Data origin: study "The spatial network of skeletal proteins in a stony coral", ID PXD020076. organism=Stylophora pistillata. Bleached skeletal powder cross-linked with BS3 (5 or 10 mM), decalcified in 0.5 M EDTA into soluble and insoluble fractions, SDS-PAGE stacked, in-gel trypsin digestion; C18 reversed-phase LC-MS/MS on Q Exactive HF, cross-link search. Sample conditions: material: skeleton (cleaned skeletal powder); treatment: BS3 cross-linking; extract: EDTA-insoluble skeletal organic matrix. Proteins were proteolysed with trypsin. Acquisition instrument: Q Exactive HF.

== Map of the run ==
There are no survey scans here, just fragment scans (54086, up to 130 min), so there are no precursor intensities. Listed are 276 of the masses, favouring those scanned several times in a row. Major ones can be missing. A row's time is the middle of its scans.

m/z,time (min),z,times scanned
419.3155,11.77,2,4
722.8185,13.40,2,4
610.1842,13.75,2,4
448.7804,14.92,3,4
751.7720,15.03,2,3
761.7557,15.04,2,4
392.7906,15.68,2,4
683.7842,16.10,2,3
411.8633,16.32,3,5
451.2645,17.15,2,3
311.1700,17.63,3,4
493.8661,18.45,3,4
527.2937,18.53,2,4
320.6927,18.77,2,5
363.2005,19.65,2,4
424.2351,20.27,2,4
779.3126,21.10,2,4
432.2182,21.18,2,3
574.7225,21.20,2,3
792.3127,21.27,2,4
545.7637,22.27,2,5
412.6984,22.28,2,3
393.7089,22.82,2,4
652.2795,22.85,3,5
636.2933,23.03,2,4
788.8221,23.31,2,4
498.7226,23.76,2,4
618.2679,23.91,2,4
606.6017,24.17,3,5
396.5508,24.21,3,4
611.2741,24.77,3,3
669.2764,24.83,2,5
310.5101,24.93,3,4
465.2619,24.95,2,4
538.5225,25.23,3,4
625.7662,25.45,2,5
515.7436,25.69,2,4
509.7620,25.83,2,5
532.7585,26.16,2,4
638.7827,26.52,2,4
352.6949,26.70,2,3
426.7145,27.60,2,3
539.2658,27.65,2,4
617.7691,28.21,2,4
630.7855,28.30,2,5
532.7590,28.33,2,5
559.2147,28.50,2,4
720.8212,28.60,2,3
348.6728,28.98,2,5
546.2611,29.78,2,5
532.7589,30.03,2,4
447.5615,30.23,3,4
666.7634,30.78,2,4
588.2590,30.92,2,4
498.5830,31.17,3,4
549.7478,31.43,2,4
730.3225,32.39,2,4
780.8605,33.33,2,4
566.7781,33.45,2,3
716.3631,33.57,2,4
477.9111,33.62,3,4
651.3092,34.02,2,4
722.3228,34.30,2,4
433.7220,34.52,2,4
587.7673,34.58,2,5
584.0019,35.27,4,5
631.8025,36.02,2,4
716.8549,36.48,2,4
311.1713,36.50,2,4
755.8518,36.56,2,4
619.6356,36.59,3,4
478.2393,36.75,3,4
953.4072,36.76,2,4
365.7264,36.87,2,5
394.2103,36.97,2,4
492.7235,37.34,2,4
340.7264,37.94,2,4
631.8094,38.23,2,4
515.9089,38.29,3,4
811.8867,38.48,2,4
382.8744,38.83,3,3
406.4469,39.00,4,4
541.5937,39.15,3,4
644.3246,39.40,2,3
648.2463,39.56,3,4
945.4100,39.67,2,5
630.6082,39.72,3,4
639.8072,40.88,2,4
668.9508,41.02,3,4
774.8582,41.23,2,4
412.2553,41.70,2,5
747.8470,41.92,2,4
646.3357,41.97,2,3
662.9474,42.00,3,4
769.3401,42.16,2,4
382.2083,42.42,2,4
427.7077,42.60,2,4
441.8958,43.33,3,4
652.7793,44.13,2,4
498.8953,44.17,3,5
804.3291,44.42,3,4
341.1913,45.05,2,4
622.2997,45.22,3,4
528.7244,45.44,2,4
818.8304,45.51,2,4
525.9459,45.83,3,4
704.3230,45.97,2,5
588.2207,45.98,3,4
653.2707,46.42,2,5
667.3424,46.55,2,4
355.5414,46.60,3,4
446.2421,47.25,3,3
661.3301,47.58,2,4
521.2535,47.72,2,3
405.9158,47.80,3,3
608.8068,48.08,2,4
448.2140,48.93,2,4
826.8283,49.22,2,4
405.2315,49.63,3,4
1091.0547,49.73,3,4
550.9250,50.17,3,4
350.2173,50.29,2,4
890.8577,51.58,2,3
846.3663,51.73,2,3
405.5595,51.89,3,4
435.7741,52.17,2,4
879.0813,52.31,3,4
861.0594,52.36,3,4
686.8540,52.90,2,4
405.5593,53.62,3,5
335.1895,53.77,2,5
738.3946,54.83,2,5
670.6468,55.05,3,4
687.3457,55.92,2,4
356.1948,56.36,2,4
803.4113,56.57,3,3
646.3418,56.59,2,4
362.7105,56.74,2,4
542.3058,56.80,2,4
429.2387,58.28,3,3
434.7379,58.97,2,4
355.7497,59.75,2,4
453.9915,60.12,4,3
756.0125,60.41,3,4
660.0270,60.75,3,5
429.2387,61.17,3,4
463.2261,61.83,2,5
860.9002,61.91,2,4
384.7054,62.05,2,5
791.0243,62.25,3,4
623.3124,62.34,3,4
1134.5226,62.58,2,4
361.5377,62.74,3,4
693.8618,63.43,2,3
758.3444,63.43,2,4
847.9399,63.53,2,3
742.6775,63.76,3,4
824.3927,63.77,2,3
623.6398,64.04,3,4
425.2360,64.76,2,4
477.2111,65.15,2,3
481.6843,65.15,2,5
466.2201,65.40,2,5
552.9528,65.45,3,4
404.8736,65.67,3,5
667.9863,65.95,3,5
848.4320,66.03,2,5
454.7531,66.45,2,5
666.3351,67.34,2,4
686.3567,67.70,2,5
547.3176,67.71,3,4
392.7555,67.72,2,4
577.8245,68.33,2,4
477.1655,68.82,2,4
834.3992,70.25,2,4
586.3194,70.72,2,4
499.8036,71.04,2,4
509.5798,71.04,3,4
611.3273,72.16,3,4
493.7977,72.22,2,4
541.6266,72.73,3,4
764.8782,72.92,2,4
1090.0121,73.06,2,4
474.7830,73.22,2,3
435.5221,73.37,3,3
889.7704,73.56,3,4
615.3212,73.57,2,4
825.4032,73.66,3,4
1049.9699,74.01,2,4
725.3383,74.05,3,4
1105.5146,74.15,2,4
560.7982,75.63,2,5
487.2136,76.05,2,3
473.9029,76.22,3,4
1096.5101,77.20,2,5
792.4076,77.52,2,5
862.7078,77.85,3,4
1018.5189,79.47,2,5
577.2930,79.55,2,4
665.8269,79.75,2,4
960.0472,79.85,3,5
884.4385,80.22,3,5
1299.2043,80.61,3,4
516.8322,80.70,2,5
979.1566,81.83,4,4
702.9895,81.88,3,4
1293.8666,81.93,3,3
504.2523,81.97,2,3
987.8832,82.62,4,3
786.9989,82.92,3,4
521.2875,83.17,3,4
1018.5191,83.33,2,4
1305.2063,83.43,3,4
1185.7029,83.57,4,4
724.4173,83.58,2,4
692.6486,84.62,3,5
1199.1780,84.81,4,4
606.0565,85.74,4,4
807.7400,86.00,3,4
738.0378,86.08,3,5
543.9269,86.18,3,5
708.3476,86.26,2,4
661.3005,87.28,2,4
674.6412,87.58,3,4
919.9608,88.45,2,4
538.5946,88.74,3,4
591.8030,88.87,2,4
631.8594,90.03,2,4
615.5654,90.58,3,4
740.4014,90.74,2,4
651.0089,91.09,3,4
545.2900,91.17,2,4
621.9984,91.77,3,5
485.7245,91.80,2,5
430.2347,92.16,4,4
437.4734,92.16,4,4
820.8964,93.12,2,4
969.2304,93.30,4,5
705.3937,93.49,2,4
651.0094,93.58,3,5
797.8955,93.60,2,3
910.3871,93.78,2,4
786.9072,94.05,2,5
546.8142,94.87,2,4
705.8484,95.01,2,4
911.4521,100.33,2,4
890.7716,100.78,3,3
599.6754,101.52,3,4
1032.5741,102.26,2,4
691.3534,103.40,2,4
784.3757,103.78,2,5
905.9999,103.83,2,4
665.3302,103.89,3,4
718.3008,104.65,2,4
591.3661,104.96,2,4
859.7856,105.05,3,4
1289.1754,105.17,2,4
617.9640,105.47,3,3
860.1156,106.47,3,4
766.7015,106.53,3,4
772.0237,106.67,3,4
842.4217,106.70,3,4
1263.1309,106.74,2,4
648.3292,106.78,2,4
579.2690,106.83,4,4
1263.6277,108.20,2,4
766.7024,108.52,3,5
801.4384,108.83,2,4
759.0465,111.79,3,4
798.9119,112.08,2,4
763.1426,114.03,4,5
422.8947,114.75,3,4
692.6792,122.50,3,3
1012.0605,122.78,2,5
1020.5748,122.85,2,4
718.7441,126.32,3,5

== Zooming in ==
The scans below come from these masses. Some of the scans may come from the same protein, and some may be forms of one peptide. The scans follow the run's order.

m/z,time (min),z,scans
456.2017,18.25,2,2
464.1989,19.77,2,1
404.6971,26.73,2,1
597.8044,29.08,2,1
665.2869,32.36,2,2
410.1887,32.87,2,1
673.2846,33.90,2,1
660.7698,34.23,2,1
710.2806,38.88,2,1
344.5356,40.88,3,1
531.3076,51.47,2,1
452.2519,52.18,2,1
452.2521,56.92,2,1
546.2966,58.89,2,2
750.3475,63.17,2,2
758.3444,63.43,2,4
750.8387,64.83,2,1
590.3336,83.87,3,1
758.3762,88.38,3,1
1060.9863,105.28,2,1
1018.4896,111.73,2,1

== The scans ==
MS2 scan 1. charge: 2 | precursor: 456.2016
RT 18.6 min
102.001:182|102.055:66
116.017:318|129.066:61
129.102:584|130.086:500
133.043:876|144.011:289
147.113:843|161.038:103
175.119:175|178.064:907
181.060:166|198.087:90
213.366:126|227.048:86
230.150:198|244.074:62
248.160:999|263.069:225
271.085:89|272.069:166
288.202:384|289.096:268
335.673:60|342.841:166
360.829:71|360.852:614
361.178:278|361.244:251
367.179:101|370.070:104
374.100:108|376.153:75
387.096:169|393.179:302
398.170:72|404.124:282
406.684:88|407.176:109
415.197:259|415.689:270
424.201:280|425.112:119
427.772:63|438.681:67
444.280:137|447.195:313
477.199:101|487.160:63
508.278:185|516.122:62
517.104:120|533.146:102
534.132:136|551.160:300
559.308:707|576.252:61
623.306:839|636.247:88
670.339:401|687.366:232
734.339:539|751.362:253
Call: C[+57.0215]QDM[+15.9949]ITK [confident]
Fragment matches: 129.10 = y1-H2O, 130.09 = y1-NH3, 133.04 = a1, 147.11 = y1, 230.15 = y2-H2O, 248.16 = y2, 263.07 = int DM[+15.9949], 271.09 = b2-H2O, 272.07 = b2-NH3, 289.10 = b2, 361.24 = y3, 367.18 = y6-H2O^2, 376.15 = int DM[+15.9949]I, 387.10 = b3-NH3, 404.12 = b3, 424.20 = prec-CH4SO^2, 444.28 = y4-CH4SO, 447.20 = prec-H2O^2, 477.20 = int DM[+15.9949]IT, 487.16 = b4-CH4SO, 508.28 = y4, 533.15 = b4-H2O, 534.13 = b4-NH3, 551.16 = b4, 559.31 = y5-CH4SO, 623.31 = y5, 687.37 = y6-CH4SO, 734.34 = y6-NH3, 751.36 = y6

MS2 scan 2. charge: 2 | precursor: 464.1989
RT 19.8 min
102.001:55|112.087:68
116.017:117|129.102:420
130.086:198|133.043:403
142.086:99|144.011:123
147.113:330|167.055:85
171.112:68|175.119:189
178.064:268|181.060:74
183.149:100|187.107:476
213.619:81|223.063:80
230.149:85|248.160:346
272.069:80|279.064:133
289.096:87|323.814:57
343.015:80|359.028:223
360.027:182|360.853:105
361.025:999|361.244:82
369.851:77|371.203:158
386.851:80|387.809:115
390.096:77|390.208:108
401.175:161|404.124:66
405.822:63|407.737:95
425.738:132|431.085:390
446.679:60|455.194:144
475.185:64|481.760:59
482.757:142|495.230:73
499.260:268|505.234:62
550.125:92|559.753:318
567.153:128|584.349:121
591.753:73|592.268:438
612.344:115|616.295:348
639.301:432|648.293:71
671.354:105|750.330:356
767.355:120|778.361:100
Relative to scan 1, this peptide measures about 15.99 Da heavier. Shared peaks include that scan's b2, b3, y1, y2 and y3. Moved by the same mass: scan 1's b4 to 567.15, y5 to 639.30, y6 to 767.36.
Call: C[+57.0215]QDM[+31.9898]ITK [probable]
Fragment matches: 129.10 = y1-H2O, 130.09 = y1-NH3, 133.04 = a1, 147.11 = y1, 230.15 = y2-H2O, 248.16 = y2, 272.07 = b2-NH3, 289.10 = b2, 361.24 = y3, 404.12 = b3, 455.19 = prec-H2O^2, 550.13 = b4-NH3, 567.15 = b4, 639.30 = y5, 750.33 = y6-NH3, 767.36 = y6

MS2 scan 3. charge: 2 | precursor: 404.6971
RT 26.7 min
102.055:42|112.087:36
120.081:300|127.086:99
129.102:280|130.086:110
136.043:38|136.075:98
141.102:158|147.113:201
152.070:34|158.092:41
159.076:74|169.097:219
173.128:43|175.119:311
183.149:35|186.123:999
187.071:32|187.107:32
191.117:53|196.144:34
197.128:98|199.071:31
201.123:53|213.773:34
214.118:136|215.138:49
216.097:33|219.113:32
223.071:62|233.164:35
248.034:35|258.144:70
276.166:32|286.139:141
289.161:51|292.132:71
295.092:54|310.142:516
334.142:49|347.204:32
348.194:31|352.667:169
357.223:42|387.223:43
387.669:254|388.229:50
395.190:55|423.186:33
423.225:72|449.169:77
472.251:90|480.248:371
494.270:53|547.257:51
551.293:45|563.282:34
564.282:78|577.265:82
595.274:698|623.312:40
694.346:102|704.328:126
Call: NVDGLM[+31.9898]K [probable]
Fragment matches: 129.10 = y1-H2O, 130.09 = y1-NH3, 147.11 = y1, 186.12 = a2, 214.12 = b2, 286.14 = int DGL, 292.13 = y2-H2O, 310.14 = y2, 334.14 = int GLM[+31.9898], 423.23 = y3, 449.17 = int DGLM[+31.9898], 480.25 = y4, 577.27 = y5-H2O, 595.27 = y5, 694.35 = y6

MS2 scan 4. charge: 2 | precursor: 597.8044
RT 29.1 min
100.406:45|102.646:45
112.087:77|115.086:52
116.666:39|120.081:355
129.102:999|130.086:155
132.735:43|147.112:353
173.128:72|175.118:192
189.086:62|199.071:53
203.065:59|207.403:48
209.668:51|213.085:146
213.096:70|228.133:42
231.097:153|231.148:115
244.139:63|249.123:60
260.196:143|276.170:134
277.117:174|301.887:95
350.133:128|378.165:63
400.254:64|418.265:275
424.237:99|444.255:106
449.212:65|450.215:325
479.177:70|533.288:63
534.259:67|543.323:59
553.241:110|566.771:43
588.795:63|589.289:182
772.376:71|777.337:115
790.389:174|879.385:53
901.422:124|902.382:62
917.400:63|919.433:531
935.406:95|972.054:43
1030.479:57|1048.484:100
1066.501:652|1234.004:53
Call: KFEEQDGTLK [confident]
Fragment matches: 120.08 = immonium F, 129.10 = y1-H2O, 130.09 = y1-NH3, 147.11 = y1, 249.12 = int FE-CO, 260.20 = y2, 276.17 = b2, 277.12 = int FE, 400.25 = y4-H2O, 418.27 = y4, 533.29 = y5, 534.26 = b4, 588.80 = prec-H2O^2, 589.29 = prec-NH3^2, 772.38 = y7-H2O, 777.34 = b6, 790.39 = y7, 901.42 = y8-H2O, 917.40 = b8-H2O, 919.43 = y8, 935.41 = b8, 1030.48 = b9-H2O, 1048.48 = b9, 1066.50 = y9

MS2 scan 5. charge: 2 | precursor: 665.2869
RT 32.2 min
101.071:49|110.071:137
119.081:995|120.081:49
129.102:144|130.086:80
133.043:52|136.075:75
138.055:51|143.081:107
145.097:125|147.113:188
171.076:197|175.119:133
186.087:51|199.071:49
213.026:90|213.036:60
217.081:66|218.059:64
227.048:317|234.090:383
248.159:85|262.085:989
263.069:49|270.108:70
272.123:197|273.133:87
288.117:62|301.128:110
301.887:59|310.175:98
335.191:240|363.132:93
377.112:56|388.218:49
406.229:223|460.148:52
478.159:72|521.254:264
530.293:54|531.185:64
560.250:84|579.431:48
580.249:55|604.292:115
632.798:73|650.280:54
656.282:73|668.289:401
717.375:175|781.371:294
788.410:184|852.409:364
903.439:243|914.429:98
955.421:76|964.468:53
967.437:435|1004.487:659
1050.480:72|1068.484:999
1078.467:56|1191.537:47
Call: TC[+57.0215]TDALM[+15.9949]DASTK [confident]
Fragment matches: 129.10 = y1-H2O, 130.09 = y1-NH3, 133.04 = immonium C(cam), 147.11 = y1, 199.07 = int TD-H2O, 217.08 = int TD, 234.09 = a2, 248.16 = y2, 262.09 = b2, 263.07 = int M[+15.9949]D, 270.11 = int TDA-H2O, 288.12 = int TDA, 335.19 = y3, 363.13 = b3, 377.11 = int C[+57.0215]TD, 388.22 = y4-H2O, 406.23 = y4, 460.15 = b4-H2O, 478.16 = b4, 521.25 = y5, 531.19 = b5-H2O, 604.29 = y6-CH4SO, 650.28 = y6-H2O, 656.28 = prec-H2O^2, 668.29 = y6, 717.38 = y7-CH4SO, 781.37 = y7, 788.41 = y8-CH4SO, 852.41 = y8, 903.44 = y9-CH4SO, 967.44 = y9, 1004.49 = y10-CH4SO, 1050.48 = y10-H2O, 1068.48 = y10

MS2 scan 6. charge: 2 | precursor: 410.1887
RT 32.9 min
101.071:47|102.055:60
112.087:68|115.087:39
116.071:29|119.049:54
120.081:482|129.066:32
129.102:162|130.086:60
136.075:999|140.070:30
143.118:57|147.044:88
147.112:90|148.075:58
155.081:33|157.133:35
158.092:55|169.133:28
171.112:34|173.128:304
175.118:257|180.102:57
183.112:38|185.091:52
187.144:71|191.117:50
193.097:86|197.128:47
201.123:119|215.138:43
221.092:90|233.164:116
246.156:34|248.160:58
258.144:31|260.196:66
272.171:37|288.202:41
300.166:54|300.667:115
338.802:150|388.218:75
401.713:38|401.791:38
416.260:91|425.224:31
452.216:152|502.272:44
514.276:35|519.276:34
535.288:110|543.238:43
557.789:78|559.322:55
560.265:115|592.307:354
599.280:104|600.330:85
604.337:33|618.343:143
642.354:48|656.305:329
Call: YGFGM[+15.9949]TK [probable]
Fragment matches: 120.08 = immonium F, 129.10 = y1-H2O, 130.09 = y1-NH3, 136.08 = immonium Y, 147.11 = y1, 193.10 = a2, 221.09 = b2, 248.16 = y2, 388.22 = y4-CH4SO, 452.22 = y4, 535.29 = y5-CH4SO, 592.31 = y6-CH4SO, 599.28 = y5, 656.31 = y6

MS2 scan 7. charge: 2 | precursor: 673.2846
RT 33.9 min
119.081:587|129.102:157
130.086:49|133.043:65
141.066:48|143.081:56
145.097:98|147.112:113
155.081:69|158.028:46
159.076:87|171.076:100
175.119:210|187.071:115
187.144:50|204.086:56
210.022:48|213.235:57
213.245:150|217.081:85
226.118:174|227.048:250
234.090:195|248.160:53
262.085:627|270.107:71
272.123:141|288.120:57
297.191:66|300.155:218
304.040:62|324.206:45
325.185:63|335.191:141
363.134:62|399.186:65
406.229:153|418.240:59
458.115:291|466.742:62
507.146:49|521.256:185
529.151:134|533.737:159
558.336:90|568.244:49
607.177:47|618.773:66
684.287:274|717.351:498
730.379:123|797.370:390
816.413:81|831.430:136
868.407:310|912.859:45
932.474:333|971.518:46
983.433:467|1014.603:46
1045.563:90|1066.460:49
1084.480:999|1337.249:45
Compared with scan 5, this peptide measures about 16.00 Da heavier. Shared peaks include scan 5's b2, b3, y1, y2, y3, y4 and y5. Moved by the same mass: scan 5's y6 to 684.29, y7 to 797.37, y8 to 868.41, y9 to 983.43, y10 to 1084.48.
Call: TC[+57.0215]TDALM[+31.9898]DASTK [probable]
Fragment matches: 129.10 = y1-H2O, 130.09 = y1-NH3, 133.04 = immonium C(cam), 141.07 = int AS-H2O, 147.11 = y1, 159.08 = int AS, 187.07 = int DA, 217.08 = int TD, 234.09 = a2, 248.16 = y2, 262.09 = b2, 270.11 = int TDA-H2O, 288.12 = int TDA, 300.16 = int DAL, 335.19 = y3, 363.13 = b3, 399.19 = y7^2, 406.23 = y4, 521.26 = y5, 533.74 = y10-H2O^2, 684.29 = y6, 797.37 = y7, 868.41 = y8, 983.43 = y9, 1066.46 = y10-H2O, 1084.48 = y10

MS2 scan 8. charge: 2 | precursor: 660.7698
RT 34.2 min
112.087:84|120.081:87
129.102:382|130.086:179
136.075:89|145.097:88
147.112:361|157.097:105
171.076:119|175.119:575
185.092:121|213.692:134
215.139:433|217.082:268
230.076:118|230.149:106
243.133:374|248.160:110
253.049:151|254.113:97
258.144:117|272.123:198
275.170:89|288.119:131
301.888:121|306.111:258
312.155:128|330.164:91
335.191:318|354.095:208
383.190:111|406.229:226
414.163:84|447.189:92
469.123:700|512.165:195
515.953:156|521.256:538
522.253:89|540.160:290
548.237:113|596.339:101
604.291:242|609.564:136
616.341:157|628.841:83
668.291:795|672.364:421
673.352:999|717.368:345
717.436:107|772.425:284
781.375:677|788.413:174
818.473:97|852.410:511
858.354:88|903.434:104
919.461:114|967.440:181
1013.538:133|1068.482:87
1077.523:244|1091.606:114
Compared with scan 5, the neutral mass is about 9.03 Da lighter. Shared peaks include scan 5's y3, y4, y5, y6, y7, y8, y9 and y10. Moved by the same mass: scan 5's b2 to 253.05, b3 to 354.10, b4 to 469.12.
Call: TC[+47.9847]TDALM[+15.9949]DASTK [probable]
Fragment matches: 129.10 = y1-H2O, 130.09 = y1-NH3, 147.11 = y1, 230.15 = y2-H2O, 248.16 = y2, 253.05 = b2, 288.12 = int TDA, 335.19 = y3, 354.10 = b3, 406.23 = y4, 447.19 = int DALM[+15.9949], 469.12 = b4, 512.17 = a5, 521.26 = y5, 540.16 = b5, 604.29 = y6-CH4SO, 668.29 = y6, 781.38 = y7, 788.41 = y8-CH4SO, 852.41 = y8, 967.44 = y9, 1068.48 = y10

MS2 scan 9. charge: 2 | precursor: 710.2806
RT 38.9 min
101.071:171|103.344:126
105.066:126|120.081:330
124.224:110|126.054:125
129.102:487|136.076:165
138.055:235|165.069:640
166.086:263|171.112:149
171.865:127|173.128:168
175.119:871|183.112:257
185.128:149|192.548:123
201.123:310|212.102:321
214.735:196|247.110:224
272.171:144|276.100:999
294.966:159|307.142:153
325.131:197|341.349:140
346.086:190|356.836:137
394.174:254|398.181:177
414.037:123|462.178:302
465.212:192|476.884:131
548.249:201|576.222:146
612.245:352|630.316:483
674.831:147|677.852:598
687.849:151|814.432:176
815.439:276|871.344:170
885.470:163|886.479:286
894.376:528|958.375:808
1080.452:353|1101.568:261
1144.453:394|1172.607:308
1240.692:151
Call: M[+15.9949]QWSC[+57.0215]VM[+15.9949]ASC[+57.0215]K [confident]
Fragment matches: 101.07 = immonium Q, 129.10 = y1-H2O, 212.10 = b2-CH4SO, 276.10 = b2, 307.14 = y2, 394.17 = y3, 398.18 = b3-CH4SO, 462.18 = b3, 465.21 = y4, 548.25 = y5-CH4SO, 612.25 = y5, 871.34 = y7, 894.38 = y8-CH4SO, 958.38 = y8, 1080.45 = y9-CH4SO, 1144.45 = y9

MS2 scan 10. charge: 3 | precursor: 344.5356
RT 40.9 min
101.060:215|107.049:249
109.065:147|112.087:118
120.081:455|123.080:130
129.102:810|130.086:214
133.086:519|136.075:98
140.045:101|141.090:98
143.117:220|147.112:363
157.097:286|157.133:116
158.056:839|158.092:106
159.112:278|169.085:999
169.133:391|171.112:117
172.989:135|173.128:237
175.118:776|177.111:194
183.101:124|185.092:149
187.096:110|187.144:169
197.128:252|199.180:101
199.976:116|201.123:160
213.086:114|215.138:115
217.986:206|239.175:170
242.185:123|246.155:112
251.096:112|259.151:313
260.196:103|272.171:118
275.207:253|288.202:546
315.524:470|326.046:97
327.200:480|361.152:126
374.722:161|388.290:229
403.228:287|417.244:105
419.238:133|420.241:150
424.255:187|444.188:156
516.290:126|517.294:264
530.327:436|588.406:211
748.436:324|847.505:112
Call: SPVC[+57.0215]SLIKK [confident]
Fragment matches: 129.10 = y1-H2O, 130.09 = y1-NH3, 147.11 = y1, 157.10 = a2, 185.09 = b2, 275.21 = y2, 315.52 = y8^3, 374.72 = y6^2, 388.29 = y3, 424.26 = y7^2, 444.19 = b4, 588.41 = y5, 748.44 = y6, 847.51 = y7

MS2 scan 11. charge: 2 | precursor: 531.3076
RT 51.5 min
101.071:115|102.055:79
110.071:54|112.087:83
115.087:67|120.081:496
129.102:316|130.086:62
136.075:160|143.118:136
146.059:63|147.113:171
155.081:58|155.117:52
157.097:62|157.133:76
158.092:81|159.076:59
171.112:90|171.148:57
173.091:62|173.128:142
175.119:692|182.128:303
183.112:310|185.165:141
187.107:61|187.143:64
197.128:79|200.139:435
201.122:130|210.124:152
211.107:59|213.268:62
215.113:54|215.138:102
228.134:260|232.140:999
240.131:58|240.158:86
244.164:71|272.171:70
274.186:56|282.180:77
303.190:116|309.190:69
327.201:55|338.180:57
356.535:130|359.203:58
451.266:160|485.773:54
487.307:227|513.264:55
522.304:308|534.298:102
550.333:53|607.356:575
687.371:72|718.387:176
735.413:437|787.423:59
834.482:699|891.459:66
Call: QVVQGVLYR [confident]
Fragment matches: 101.07 = a1, 112.09 = immonium R-NH3, 129.10 = int GV-CO, 136.08 = immonium Y, 157.10 = int GV, 158.09 = y1-NH3, 175.12 = y1, 200.14 = a2, 210.12 = b2-H2O, 211.11 = b2-NH3, 228.13 = b2, 309.19 = b3-H2O, 327.20 = b3, 338.18 = y2, 451.27 = y3, 522.30 = prec-H2O^2, 550.33 = y4, 607.36 = y5, 718.39 = y6-NH3, 735.41 = y6, 834.48 = y7

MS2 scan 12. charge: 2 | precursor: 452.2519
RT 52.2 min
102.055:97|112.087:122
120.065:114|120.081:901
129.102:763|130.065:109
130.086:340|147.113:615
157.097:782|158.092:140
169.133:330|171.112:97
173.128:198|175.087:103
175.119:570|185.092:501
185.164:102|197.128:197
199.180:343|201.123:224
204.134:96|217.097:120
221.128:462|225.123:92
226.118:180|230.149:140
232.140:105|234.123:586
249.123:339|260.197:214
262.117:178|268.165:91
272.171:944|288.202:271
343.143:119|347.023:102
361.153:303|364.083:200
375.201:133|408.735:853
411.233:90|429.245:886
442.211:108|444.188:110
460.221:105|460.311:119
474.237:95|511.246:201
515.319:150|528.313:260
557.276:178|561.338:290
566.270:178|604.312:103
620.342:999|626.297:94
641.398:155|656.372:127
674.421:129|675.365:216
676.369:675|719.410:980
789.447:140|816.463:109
Against scan 10, this peptide measures about 128.10 Da lighter. The peaks in common include scan 10's b2, b4 and y1. Moved by the same mass: that scan's y3 to 260.20 (y2 here), y5 to 460.31 (y4 here), y6 to 620.34 (y5 here), y7 to 719.41 (y6 here).
Call: SPVC[+57.0215]SLIK [confident]
Fragment matches: 129.10 = y1-H2O, 130.09 = y1-NH3, 147.11 = y1, 157.10 = a2, 185.09 = b2, 260.20 = y2, 343.14 = int C[+57.0215]SL-H2O, 361.15 = int C[+57.0215]SL, 408.74 = y7^2, 444.19 = b4, 460.22 = int VC[+57.0215]SL, 460.31 = y4, 474.24 = int C[+57.0215]SLI, 557.28 = int PVC[+57.0215]SL, 620.34 = y5, 626.30 = b6-H2O, 719.41 = y6, 816.46 = y7

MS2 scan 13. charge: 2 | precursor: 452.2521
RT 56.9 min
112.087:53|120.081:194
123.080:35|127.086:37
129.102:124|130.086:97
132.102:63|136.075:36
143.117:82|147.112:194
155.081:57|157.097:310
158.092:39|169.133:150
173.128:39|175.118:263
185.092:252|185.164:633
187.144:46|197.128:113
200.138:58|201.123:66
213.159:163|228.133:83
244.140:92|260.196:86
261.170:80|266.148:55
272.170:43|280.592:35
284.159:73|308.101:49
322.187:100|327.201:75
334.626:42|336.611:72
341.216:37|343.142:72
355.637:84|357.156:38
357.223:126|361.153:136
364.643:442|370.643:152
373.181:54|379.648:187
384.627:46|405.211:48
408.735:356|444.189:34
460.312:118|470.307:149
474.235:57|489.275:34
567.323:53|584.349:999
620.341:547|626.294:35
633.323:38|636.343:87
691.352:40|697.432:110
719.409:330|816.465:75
The same precursor as scan 12, but 5 min later. The peaks in common include that scan's b4, y1, y2, y4, y5, y6, y7 and y7^2.
Call: SPVC[+57.0215]SLIK [confident]
Fragment matches: 129.10 = y1-H2O, 130.09 = y1-NH3, 147.11 = y1, 157.10 = a2, 185.09 = b2, 260.20 = y2, 266.15 = b3-H2O, 284.16 = b3, 343.14 = int C[+57.0215]SL-H2O, 357.16 = int PVC[+57.0215], 361.15 = int C[+57.0215]SL, 408.74 = y7^2, 444.19 = b4, 460.31 = y4, 474.24 = int C[+57.0215]SLI, 620.34 = y5, 626.29 = b6-H2O, 719.41 = y6, 816.47 = y7

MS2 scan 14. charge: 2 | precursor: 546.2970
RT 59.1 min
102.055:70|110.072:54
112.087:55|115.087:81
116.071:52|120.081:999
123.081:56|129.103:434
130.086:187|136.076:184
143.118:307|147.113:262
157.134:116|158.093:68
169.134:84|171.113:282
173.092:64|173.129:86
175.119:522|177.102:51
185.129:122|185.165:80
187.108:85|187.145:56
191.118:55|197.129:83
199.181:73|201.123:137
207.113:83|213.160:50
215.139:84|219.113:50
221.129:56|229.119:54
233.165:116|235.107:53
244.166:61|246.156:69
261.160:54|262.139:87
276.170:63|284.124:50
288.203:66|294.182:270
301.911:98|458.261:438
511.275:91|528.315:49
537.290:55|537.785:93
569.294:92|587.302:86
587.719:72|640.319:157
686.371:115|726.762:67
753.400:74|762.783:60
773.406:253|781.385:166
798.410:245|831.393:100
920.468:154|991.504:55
Call: VAFSVEPVDK isolated at M+1 [confident]
Fragment matches: 102.06 = immonium E, 120.08 = immonium F, 129.10 = y1-H2O, 130.09 = y1-NH3, 143.12 = a2, 147.11 = y1, 171.11 = b2, 262.14 = y2, 458.26 = y4, 569.29 = y5-H2O, 587.30 = y5, 686.37 = y6, 773.41 = y7, 920.47 = y8, 991.50 = y9

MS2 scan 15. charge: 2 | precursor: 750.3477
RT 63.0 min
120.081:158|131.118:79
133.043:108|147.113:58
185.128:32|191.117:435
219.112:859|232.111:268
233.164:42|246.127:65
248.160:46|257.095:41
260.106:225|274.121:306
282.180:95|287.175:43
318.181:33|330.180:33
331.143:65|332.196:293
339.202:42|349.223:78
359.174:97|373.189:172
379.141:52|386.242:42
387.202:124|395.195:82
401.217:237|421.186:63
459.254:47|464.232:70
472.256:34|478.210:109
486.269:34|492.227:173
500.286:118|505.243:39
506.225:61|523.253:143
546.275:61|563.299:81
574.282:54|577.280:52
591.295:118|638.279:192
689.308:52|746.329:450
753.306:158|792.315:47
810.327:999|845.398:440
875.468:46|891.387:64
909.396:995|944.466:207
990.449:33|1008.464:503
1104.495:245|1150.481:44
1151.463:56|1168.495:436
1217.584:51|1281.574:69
Call: AFIC[+57.0215]VVGDDQM[+15.9949]TK [confident]
Fragment matches: 120.08 = immonium F, 133.04 = immonium C(cam), 147.11 = y1, 191.12 = a2, 219.11 = b2, 232.11 = int C[+57.0215]V-CO, 246.13 = int IC[+57.0215]-CO, 248.16 = y2, 260.11 = int C[+57.0215]V, 274.12 = int IC[+57.0215], 332.20 = b3, 359.17 = int C[+57.0215]VV, 373.19 = int IC[+57.0215]V, 395.20 = y3, 421.19 = int FIC[+57.0215], 459.25 = y4-CH4SO, 464.23 = a4, 472.26 = int IC[+57.0215]VV, 492.23 = b4, 505.24 = y4-H2O, 506.23 = y4-NH3, 523.25 = y4, 563.30 = a5, 574.28 = y5-CH4SO, 591.30 = b5, 638.28 = y5, 689.31 = y6-CH4SO, 746.33 = y7-CH4SO, 753.31 = y6, 792.32 = y7-H2O, 810.33 = y7, 845.40 = y8-CH4SO, 891.39 = y8-H2O, 909.40 = y8, 944.47 = y9-CH4SO, 990.45 = y9-H2O, 1008.46 = y9, 1104.50 = y10-CH4SO, 1150.48 = y10-H2O, 1151.46 = y10-NH3, 1168.50 = y10, 1217.58 = y11-CH4SO, 1281.57 = y11

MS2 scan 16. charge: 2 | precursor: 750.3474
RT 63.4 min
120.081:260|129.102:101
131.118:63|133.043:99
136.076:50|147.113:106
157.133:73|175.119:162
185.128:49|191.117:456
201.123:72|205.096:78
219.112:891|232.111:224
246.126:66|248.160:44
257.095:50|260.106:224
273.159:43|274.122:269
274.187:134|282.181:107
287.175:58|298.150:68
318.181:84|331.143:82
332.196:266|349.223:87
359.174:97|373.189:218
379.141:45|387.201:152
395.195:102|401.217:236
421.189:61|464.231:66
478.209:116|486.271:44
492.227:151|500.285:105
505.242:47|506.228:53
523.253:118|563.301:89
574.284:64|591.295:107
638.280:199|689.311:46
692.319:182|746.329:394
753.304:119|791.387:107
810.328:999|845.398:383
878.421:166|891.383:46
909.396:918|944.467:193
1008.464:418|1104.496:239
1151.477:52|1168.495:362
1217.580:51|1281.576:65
The same precursor as scan 15 and at about the same time. The peaks in common include that scan's y4, y5, y6, y7, y8, y9, y10 and y11.
Call: AFIC[+57.0215]VVGDDQM[+15.9949]TK [confident]
Fragment matches: 120.08 = immonium F, 129.10 = y1-H2O, 133.04 = immonium C(cam), 147.11 = y1, 191.12 = a2, 219.11 = b2, 232.11 = int C[+57.0215]V-CO, 246.13 = int IC[+57.0215]-CO, 248.16 = y2, 260.11 = int C[+57.0215]V, 274.12 = int IC[+57.0215], 332.20 = b3, 359.17 = int C[+57.0215]VV, 373.19 = int IC[+57.0215]V, 395.20 = y3, 421.19 = int FIC[+57.0215], 464.23 = a4, 492.23 = b4, 505.24 = y4-H2O, 506.23 = y4-NH3, 523.25 = y4, 563.30 = a5, 574.28 = y5-CH4SO, 591.30 = b5, 638.28 = y5, 689.31 = y6-CH4SO, 746.33 = y7-CH4SO, 753.30 = y6, 810.33 = y7, 845.40 = y8-CH4SO, 891.38 = y8-H2O, 909.40 = y8, 944.47 = y9-CH4SO, 1008.46 = y9, 1104.50 = y10-CH4SO, 1151.48 = y10-NH3, 1168.50 = y10, 1217.58 = y11-CH4SO, 1281.58 = y11

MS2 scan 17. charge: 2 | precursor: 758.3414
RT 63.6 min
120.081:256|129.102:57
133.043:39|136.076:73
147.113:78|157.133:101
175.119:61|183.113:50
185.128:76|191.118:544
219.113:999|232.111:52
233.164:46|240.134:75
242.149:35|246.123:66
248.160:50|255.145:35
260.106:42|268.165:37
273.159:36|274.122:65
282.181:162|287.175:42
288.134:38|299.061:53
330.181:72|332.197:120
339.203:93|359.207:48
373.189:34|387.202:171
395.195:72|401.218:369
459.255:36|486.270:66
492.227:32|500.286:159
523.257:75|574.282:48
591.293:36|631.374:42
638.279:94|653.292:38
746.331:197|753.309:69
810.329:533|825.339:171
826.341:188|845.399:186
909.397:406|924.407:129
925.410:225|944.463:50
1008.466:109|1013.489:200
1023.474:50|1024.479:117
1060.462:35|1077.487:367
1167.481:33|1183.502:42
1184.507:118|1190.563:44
Against scan 15, this peptide measures about 15.99 Da heavier. Recurring here: that scan's b2, b3, b4, b5, y1 and y2. Moved by the same mass: that scan's y10 to 1184.51.
Call: AFIC[+57.0215]VVGDDQM[+31.9898]TK [probable]
Fragment matches: 120.08 = immonium F, 129.10 = y1-H2O, 133.04 = immonium C(cam), 147.11 = y1, 191.12 = a2, 219.11 = b2, 248.16 = y2, 332.20 = b3, 373.19 = int IC[+57.0215]V, 492.23 = b4, 591.29 = b5, 1167.48 = y10-NH3, 1184.51 = y10

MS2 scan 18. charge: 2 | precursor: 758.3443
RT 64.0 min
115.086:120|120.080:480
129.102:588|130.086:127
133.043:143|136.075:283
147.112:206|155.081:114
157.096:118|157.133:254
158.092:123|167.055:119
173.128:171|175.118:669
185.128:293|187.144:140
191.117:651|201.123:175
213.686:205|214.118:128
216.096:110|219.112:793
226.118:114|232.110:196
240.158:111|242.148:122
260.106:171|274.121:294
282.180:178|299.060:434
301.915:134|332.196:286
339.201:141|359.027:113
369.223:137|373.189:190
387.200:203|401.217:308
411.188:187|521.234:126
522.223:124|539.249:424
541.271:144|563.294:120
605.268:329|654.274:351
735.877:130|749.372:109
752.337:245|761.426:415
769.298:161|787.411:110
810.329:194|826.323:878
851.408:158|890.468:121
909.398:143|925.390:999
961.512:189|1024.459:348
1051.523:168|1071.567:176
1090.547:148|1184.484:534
Same precursor as scan 17 and at about the same time. Recurring here: scan 17's b2, b3, y1 and y10.
Call: AFIC[+57.0215]VVGDDQM[+31.9898]TK [probable]
Fragment matches: 120.08 = immonium F, 129.10 = y1-H2O, 130.09 = y1-NH3, 133.04 = immonium C(cam), 147.11 = y1, 157.10 = int VG, 191.12 = a2, 219.11 = b2, 232.11 = int C[+57.0215]V-CO, 260.11 = int C[+57.0215]V, 274.12 = int IC[+57.0215], 332.20 = b3, 373.19 = int IC[+57.0215]V, 411.19 = y3, 521.23 = y4-H2O, 522.22 = y4-NH3, 539.25 = y4, 654.27 = y5, 769.30 = y6, 826.32 = y7, 925.39 = y8, 1024.46 = y9, 1184.48 = y10

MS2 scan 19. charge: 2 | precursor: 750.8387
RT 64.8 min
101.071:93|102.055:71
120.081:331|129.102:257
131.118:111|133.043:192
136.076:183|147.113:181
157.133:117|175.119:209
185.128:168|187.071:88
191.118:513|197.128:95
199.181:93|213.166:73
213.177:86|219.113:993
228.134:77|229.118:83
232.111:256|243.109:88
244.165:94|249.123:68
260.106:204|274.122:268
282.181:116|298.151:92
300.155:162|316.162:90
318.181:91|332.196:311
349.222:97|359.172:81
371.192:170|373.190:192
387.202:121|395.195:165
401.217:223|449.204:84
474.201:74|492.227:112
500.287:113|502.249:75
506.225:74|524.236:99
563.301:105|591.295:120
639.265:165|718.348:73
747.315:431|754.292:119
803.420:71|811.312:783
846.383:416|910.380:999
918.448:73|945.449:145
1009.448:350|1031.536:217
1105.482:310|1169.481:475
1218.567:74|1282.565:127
Compared with scan 15, this peptide measures about 0.98 Da heavier. Recurring here: scan 15's b2, b3, b4, b5, y1 and y3. Shifted by that mass: that scan's y4 to 524.24, y5 to 639.27, y6 to 754.29, y7 to 811.31, y8 to 910.38.
Call: AFIC[+57.0215]VVGDDQ[+0.9840]M[+15.9949]TK [confident]
Fragment matches: 120.08 = immonium F, 129.10 = y1-H2O, 133.04 = immonium C(cam), 147.11 = y1, 191.12 = a2, 219.11 = b2, 232.11 = int C[+57.0215]V-CO, 260.11 = int C[+57.0215]V, 274.12 = int IC[+57.0215], 332.20 = b3, 359.17 = int C[+57.0215]VV, 371.19 = int VVGD, 373.19 = int IC[+57.0215]V, 395.20 = y3, 492.23 = b4, 506.23 = y4-H2O, 524.24 = y4, 563.30 = a5, 591.30 = b5, 639.27 = y5, 747.32 = y7-CH4SO, 754.29 = y6, 811.31 = y7, 846.38 = y8-CH4SO, 910.38 = y8, 945.45 = y9-CH4SO, 1009.45 = y9, 1105.48 = y10-CH4SO, 1169.48 = y10, 1218.57 = y11-CH4SO, 1282.57 = y11

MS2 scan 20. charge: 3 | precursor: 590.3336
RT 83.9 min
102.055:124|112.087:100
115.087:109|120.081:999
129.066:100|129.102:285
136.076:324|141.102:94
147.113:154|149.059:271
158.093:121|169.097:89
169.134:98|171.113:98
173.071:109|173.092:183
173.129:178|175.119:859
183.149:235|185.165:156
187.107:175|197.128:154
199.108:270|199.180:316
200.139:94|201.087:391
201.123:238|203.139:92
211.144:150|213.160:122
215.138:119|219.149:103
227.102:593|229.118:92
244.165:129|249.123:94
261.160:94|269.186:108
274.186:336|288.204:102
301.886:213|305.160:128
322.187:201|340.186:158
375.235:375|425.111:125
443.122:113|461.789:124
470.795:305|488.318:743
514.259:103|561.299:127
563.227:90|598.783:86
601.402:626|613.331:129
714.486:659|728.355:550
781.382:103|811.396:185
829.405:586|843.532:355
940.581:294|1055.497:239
Call: no peptide assigned

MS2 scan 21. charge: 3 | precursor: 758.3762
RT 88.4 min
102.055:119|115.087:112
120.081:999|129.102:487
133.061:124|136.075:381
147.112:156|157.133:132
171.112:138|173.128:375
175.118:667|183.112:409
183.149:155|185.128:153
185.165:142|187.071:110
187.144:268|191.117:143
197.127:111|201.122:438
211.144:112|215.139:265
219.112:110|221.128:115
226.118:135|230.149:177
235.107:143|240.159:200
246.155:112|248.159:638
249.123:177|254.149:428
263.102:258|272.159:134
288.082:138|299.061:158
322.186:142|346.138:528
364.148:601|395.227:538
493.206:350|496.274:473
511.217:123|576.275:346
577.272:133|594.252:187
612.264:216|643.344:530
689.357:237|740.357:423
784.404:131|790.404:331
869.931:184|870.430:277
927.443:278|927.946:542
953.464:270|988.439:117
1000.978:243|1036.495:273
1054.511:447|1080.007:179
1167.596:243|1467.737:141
Call: unassigned

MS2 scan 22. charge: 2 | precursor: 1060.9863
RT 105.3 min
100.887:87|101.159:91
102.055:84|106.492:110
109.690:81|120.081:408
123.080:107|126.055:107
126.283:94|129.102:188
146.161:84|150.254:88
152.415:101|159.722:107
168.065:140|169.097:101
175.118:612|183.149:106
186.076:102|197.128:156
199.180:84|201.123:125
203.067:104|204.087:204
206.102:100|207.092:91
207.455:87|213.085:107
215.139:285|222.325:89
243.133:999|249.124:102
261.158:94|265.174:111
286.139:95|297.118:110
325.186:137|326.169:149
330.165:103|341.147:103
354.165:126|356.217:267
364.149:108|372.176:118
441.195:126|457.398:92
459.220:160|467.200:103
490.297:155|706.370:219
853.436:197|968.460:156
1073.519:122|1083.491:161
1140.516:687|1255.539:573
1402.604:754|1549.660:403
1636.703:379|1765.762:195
Call: IEIESFFDGDDFSETLTR [confident]
Fragment matches: 102.06 = immonium E, 120.08 = immonium F, 175.12 = y1, 215.14 = a2, 243.13 = b2, 330.17 = int IES, 354.17 = int EIE-H2O, 356.22 = b3, 364.15 = int ESF, 372.18 = int EIE, 490.30 = y4, 706.37 = y6, 853.44 = y7, 968.46 = y8, 1083.49 = y9, 1140.52 = y10, 1255.54 = y11, 1402.60 = y12, 1549.66 = y13, 1636.70 = y14, 1765.76 = y15

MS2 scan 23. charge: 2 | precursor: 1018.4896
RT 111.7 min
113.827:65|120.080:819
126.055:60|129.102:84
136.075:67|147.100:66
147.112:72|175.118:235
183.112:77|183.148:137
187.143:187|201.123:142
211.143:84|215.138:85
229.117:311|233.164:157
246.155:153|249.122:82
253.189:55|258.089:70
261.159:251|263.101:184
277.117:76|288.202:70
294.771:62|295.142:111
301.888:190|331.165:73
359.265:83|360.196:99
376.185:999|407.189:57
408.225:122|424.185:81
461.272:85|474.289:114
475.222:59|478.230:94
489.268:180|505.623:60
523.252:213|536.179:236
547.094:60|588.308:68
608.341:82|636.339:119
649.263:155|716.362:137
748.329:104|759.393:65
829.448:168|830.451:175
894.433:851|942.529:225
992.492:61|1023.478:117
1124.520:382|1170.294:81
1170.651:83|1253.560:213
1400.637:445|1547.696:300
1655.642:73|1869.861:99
Call: IDFLFFETEPC[+57.0215]YDLVK [confident]
Fragment matches: 120.08 = immonium F, 129.10 = y1-H2O, 136.08 = immonium Y, 147.11 = y1, 201.12 = a2, 229.12 = b2, 233.16 = int FL-CO, 249.12 = int FE-CO, 258.09 = int PC[+57.0215], 261.16 = int FL, 263.10 = int DF, 277.12 = int FE, 295.14 = int FF, 359.27 = y3, 376.19 = b3, 408.23 = int FLF, 424.19 = int FFE, 461.27 = a4, 474.29 = y4, 489.27 = b4, 523.25 = int DFLF, 536.18 = int PC[+57.0215]YD, 608.34 = a5, 636.34 = b5, 649.26 = int PC[+57.0215]YDL, 748.33 = int PC[+57.0215]YDLV, 894.43 = y7, 1023.48 = y8, 1124.52 = y9, 1253.56 = y10, 1400.64 = y11, 1547.70 = y12

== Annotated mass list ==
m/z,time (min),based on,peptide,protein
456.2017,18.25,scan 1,C[+57.0215]QDM[+15.9949]ITK,Transferrin-like domain-containing protein (M1RYK5)
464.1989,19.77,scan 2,C[+57.0215]QDM[+31.9898]ITK,Transferrin-like domain-containing protein (M1RYK5)
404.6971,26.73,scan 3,NVDGLM[+31.9898]K,Transferrin-like domain-containing protein (M1RYK5)
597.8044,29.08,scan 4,KFEEQDGTLK,a variant or close relative of Transferrin-like domain-containing protein (M1RYK5)
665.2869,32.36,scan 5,TC[+57.0215]TDALM[+15.9949]DASTK,a variant or close relative of Transferrin-like domain-containing protein (M1RYK5)
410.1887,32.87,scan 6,YGFGM[+15.9949]TK,Dmbt1
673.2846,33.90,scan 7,TC[+57.0215]TDALM[+31.9898]DASTK,a variant or close relative of Transferrin-like domain-containing protein (M1RYK5)
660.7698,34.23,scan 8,TC[+47.9847]TDALM[+15.9949]DASTK,a variant or close relative of Transferrin-like domain-containing protein (M1RYK5)
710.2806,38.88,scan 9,M[+15.9949]QWSC[+57.0215]VM[+15.9949]ASC[+57.0215]K,Transferrin-like domain-containing protein (M1RYK5)
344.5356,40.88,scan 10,SPVC[+57.0215]SLIKK,Transferrin-like domain-containing protein (M1RYK5)
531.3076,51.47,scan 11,QVVQGVLYR,Cystatin domain-containing protein (A0A2B4SHT6)
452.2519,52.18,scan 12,SPVC[+57.0215]SLIK,Transferrin-like domain-containing protein (M1RYK5)
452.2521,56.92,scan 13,SPVC[+57.0215]SLIK,Transferrin-like domain-containing protein (M1RYK5)
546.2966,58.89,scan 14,VAFSVEPVDK isolated at M+1,Cystatin domain-containing protein (A0A2B4SHT6)
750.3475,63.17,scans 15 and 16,AFIC[+57.0215]VVGDDQM[+15.9949]TK,Transferrin-like domain-containing protein (M1RYK5)
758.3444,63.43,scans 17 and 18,AFIC[+57.0215]VVGDDQM[+31.9898]TK,Transferrin-like domain-containing protein (M1RYK5)
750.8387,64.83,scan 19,AFIC[+57.0215]VVGDDQ[+0.9840]M[+15.9949]TK,Transferrin-like domain-containing protein (M1RYK5)
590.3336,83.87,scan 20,unassigned,-
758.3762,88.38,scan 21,unassigned,-
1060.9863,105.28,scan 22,IEIESFFDGDDFSETLTR,HSPA5
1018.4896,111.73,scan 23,IDFLFFETEPC[+57.0215]YDLVK,Dmbt1

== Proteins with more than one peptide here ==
- Scans 1, 2, 3, 4, 5, 7, 8, 9, 10, 12, 13, 15, 16, 17, 18 and 19: 8 peptides of Transferrin-like domain-containing protein (M1RYK5) or of its close relatives.
- Scans 6 and 23: 2 peptides of Deleted in malignant brain tumors 1 protein (Dmbt1, A0A2B4SYQ8). These scans cover residues 93-108 and 326-332 of its 380 residues.
- Scans 11 and 14: 2 peptides of Cystatin domain-containing protein (AWC38_SpisGene6626, A0A2B4SHT6). These scans cover residues 55-73 of its 147 residues.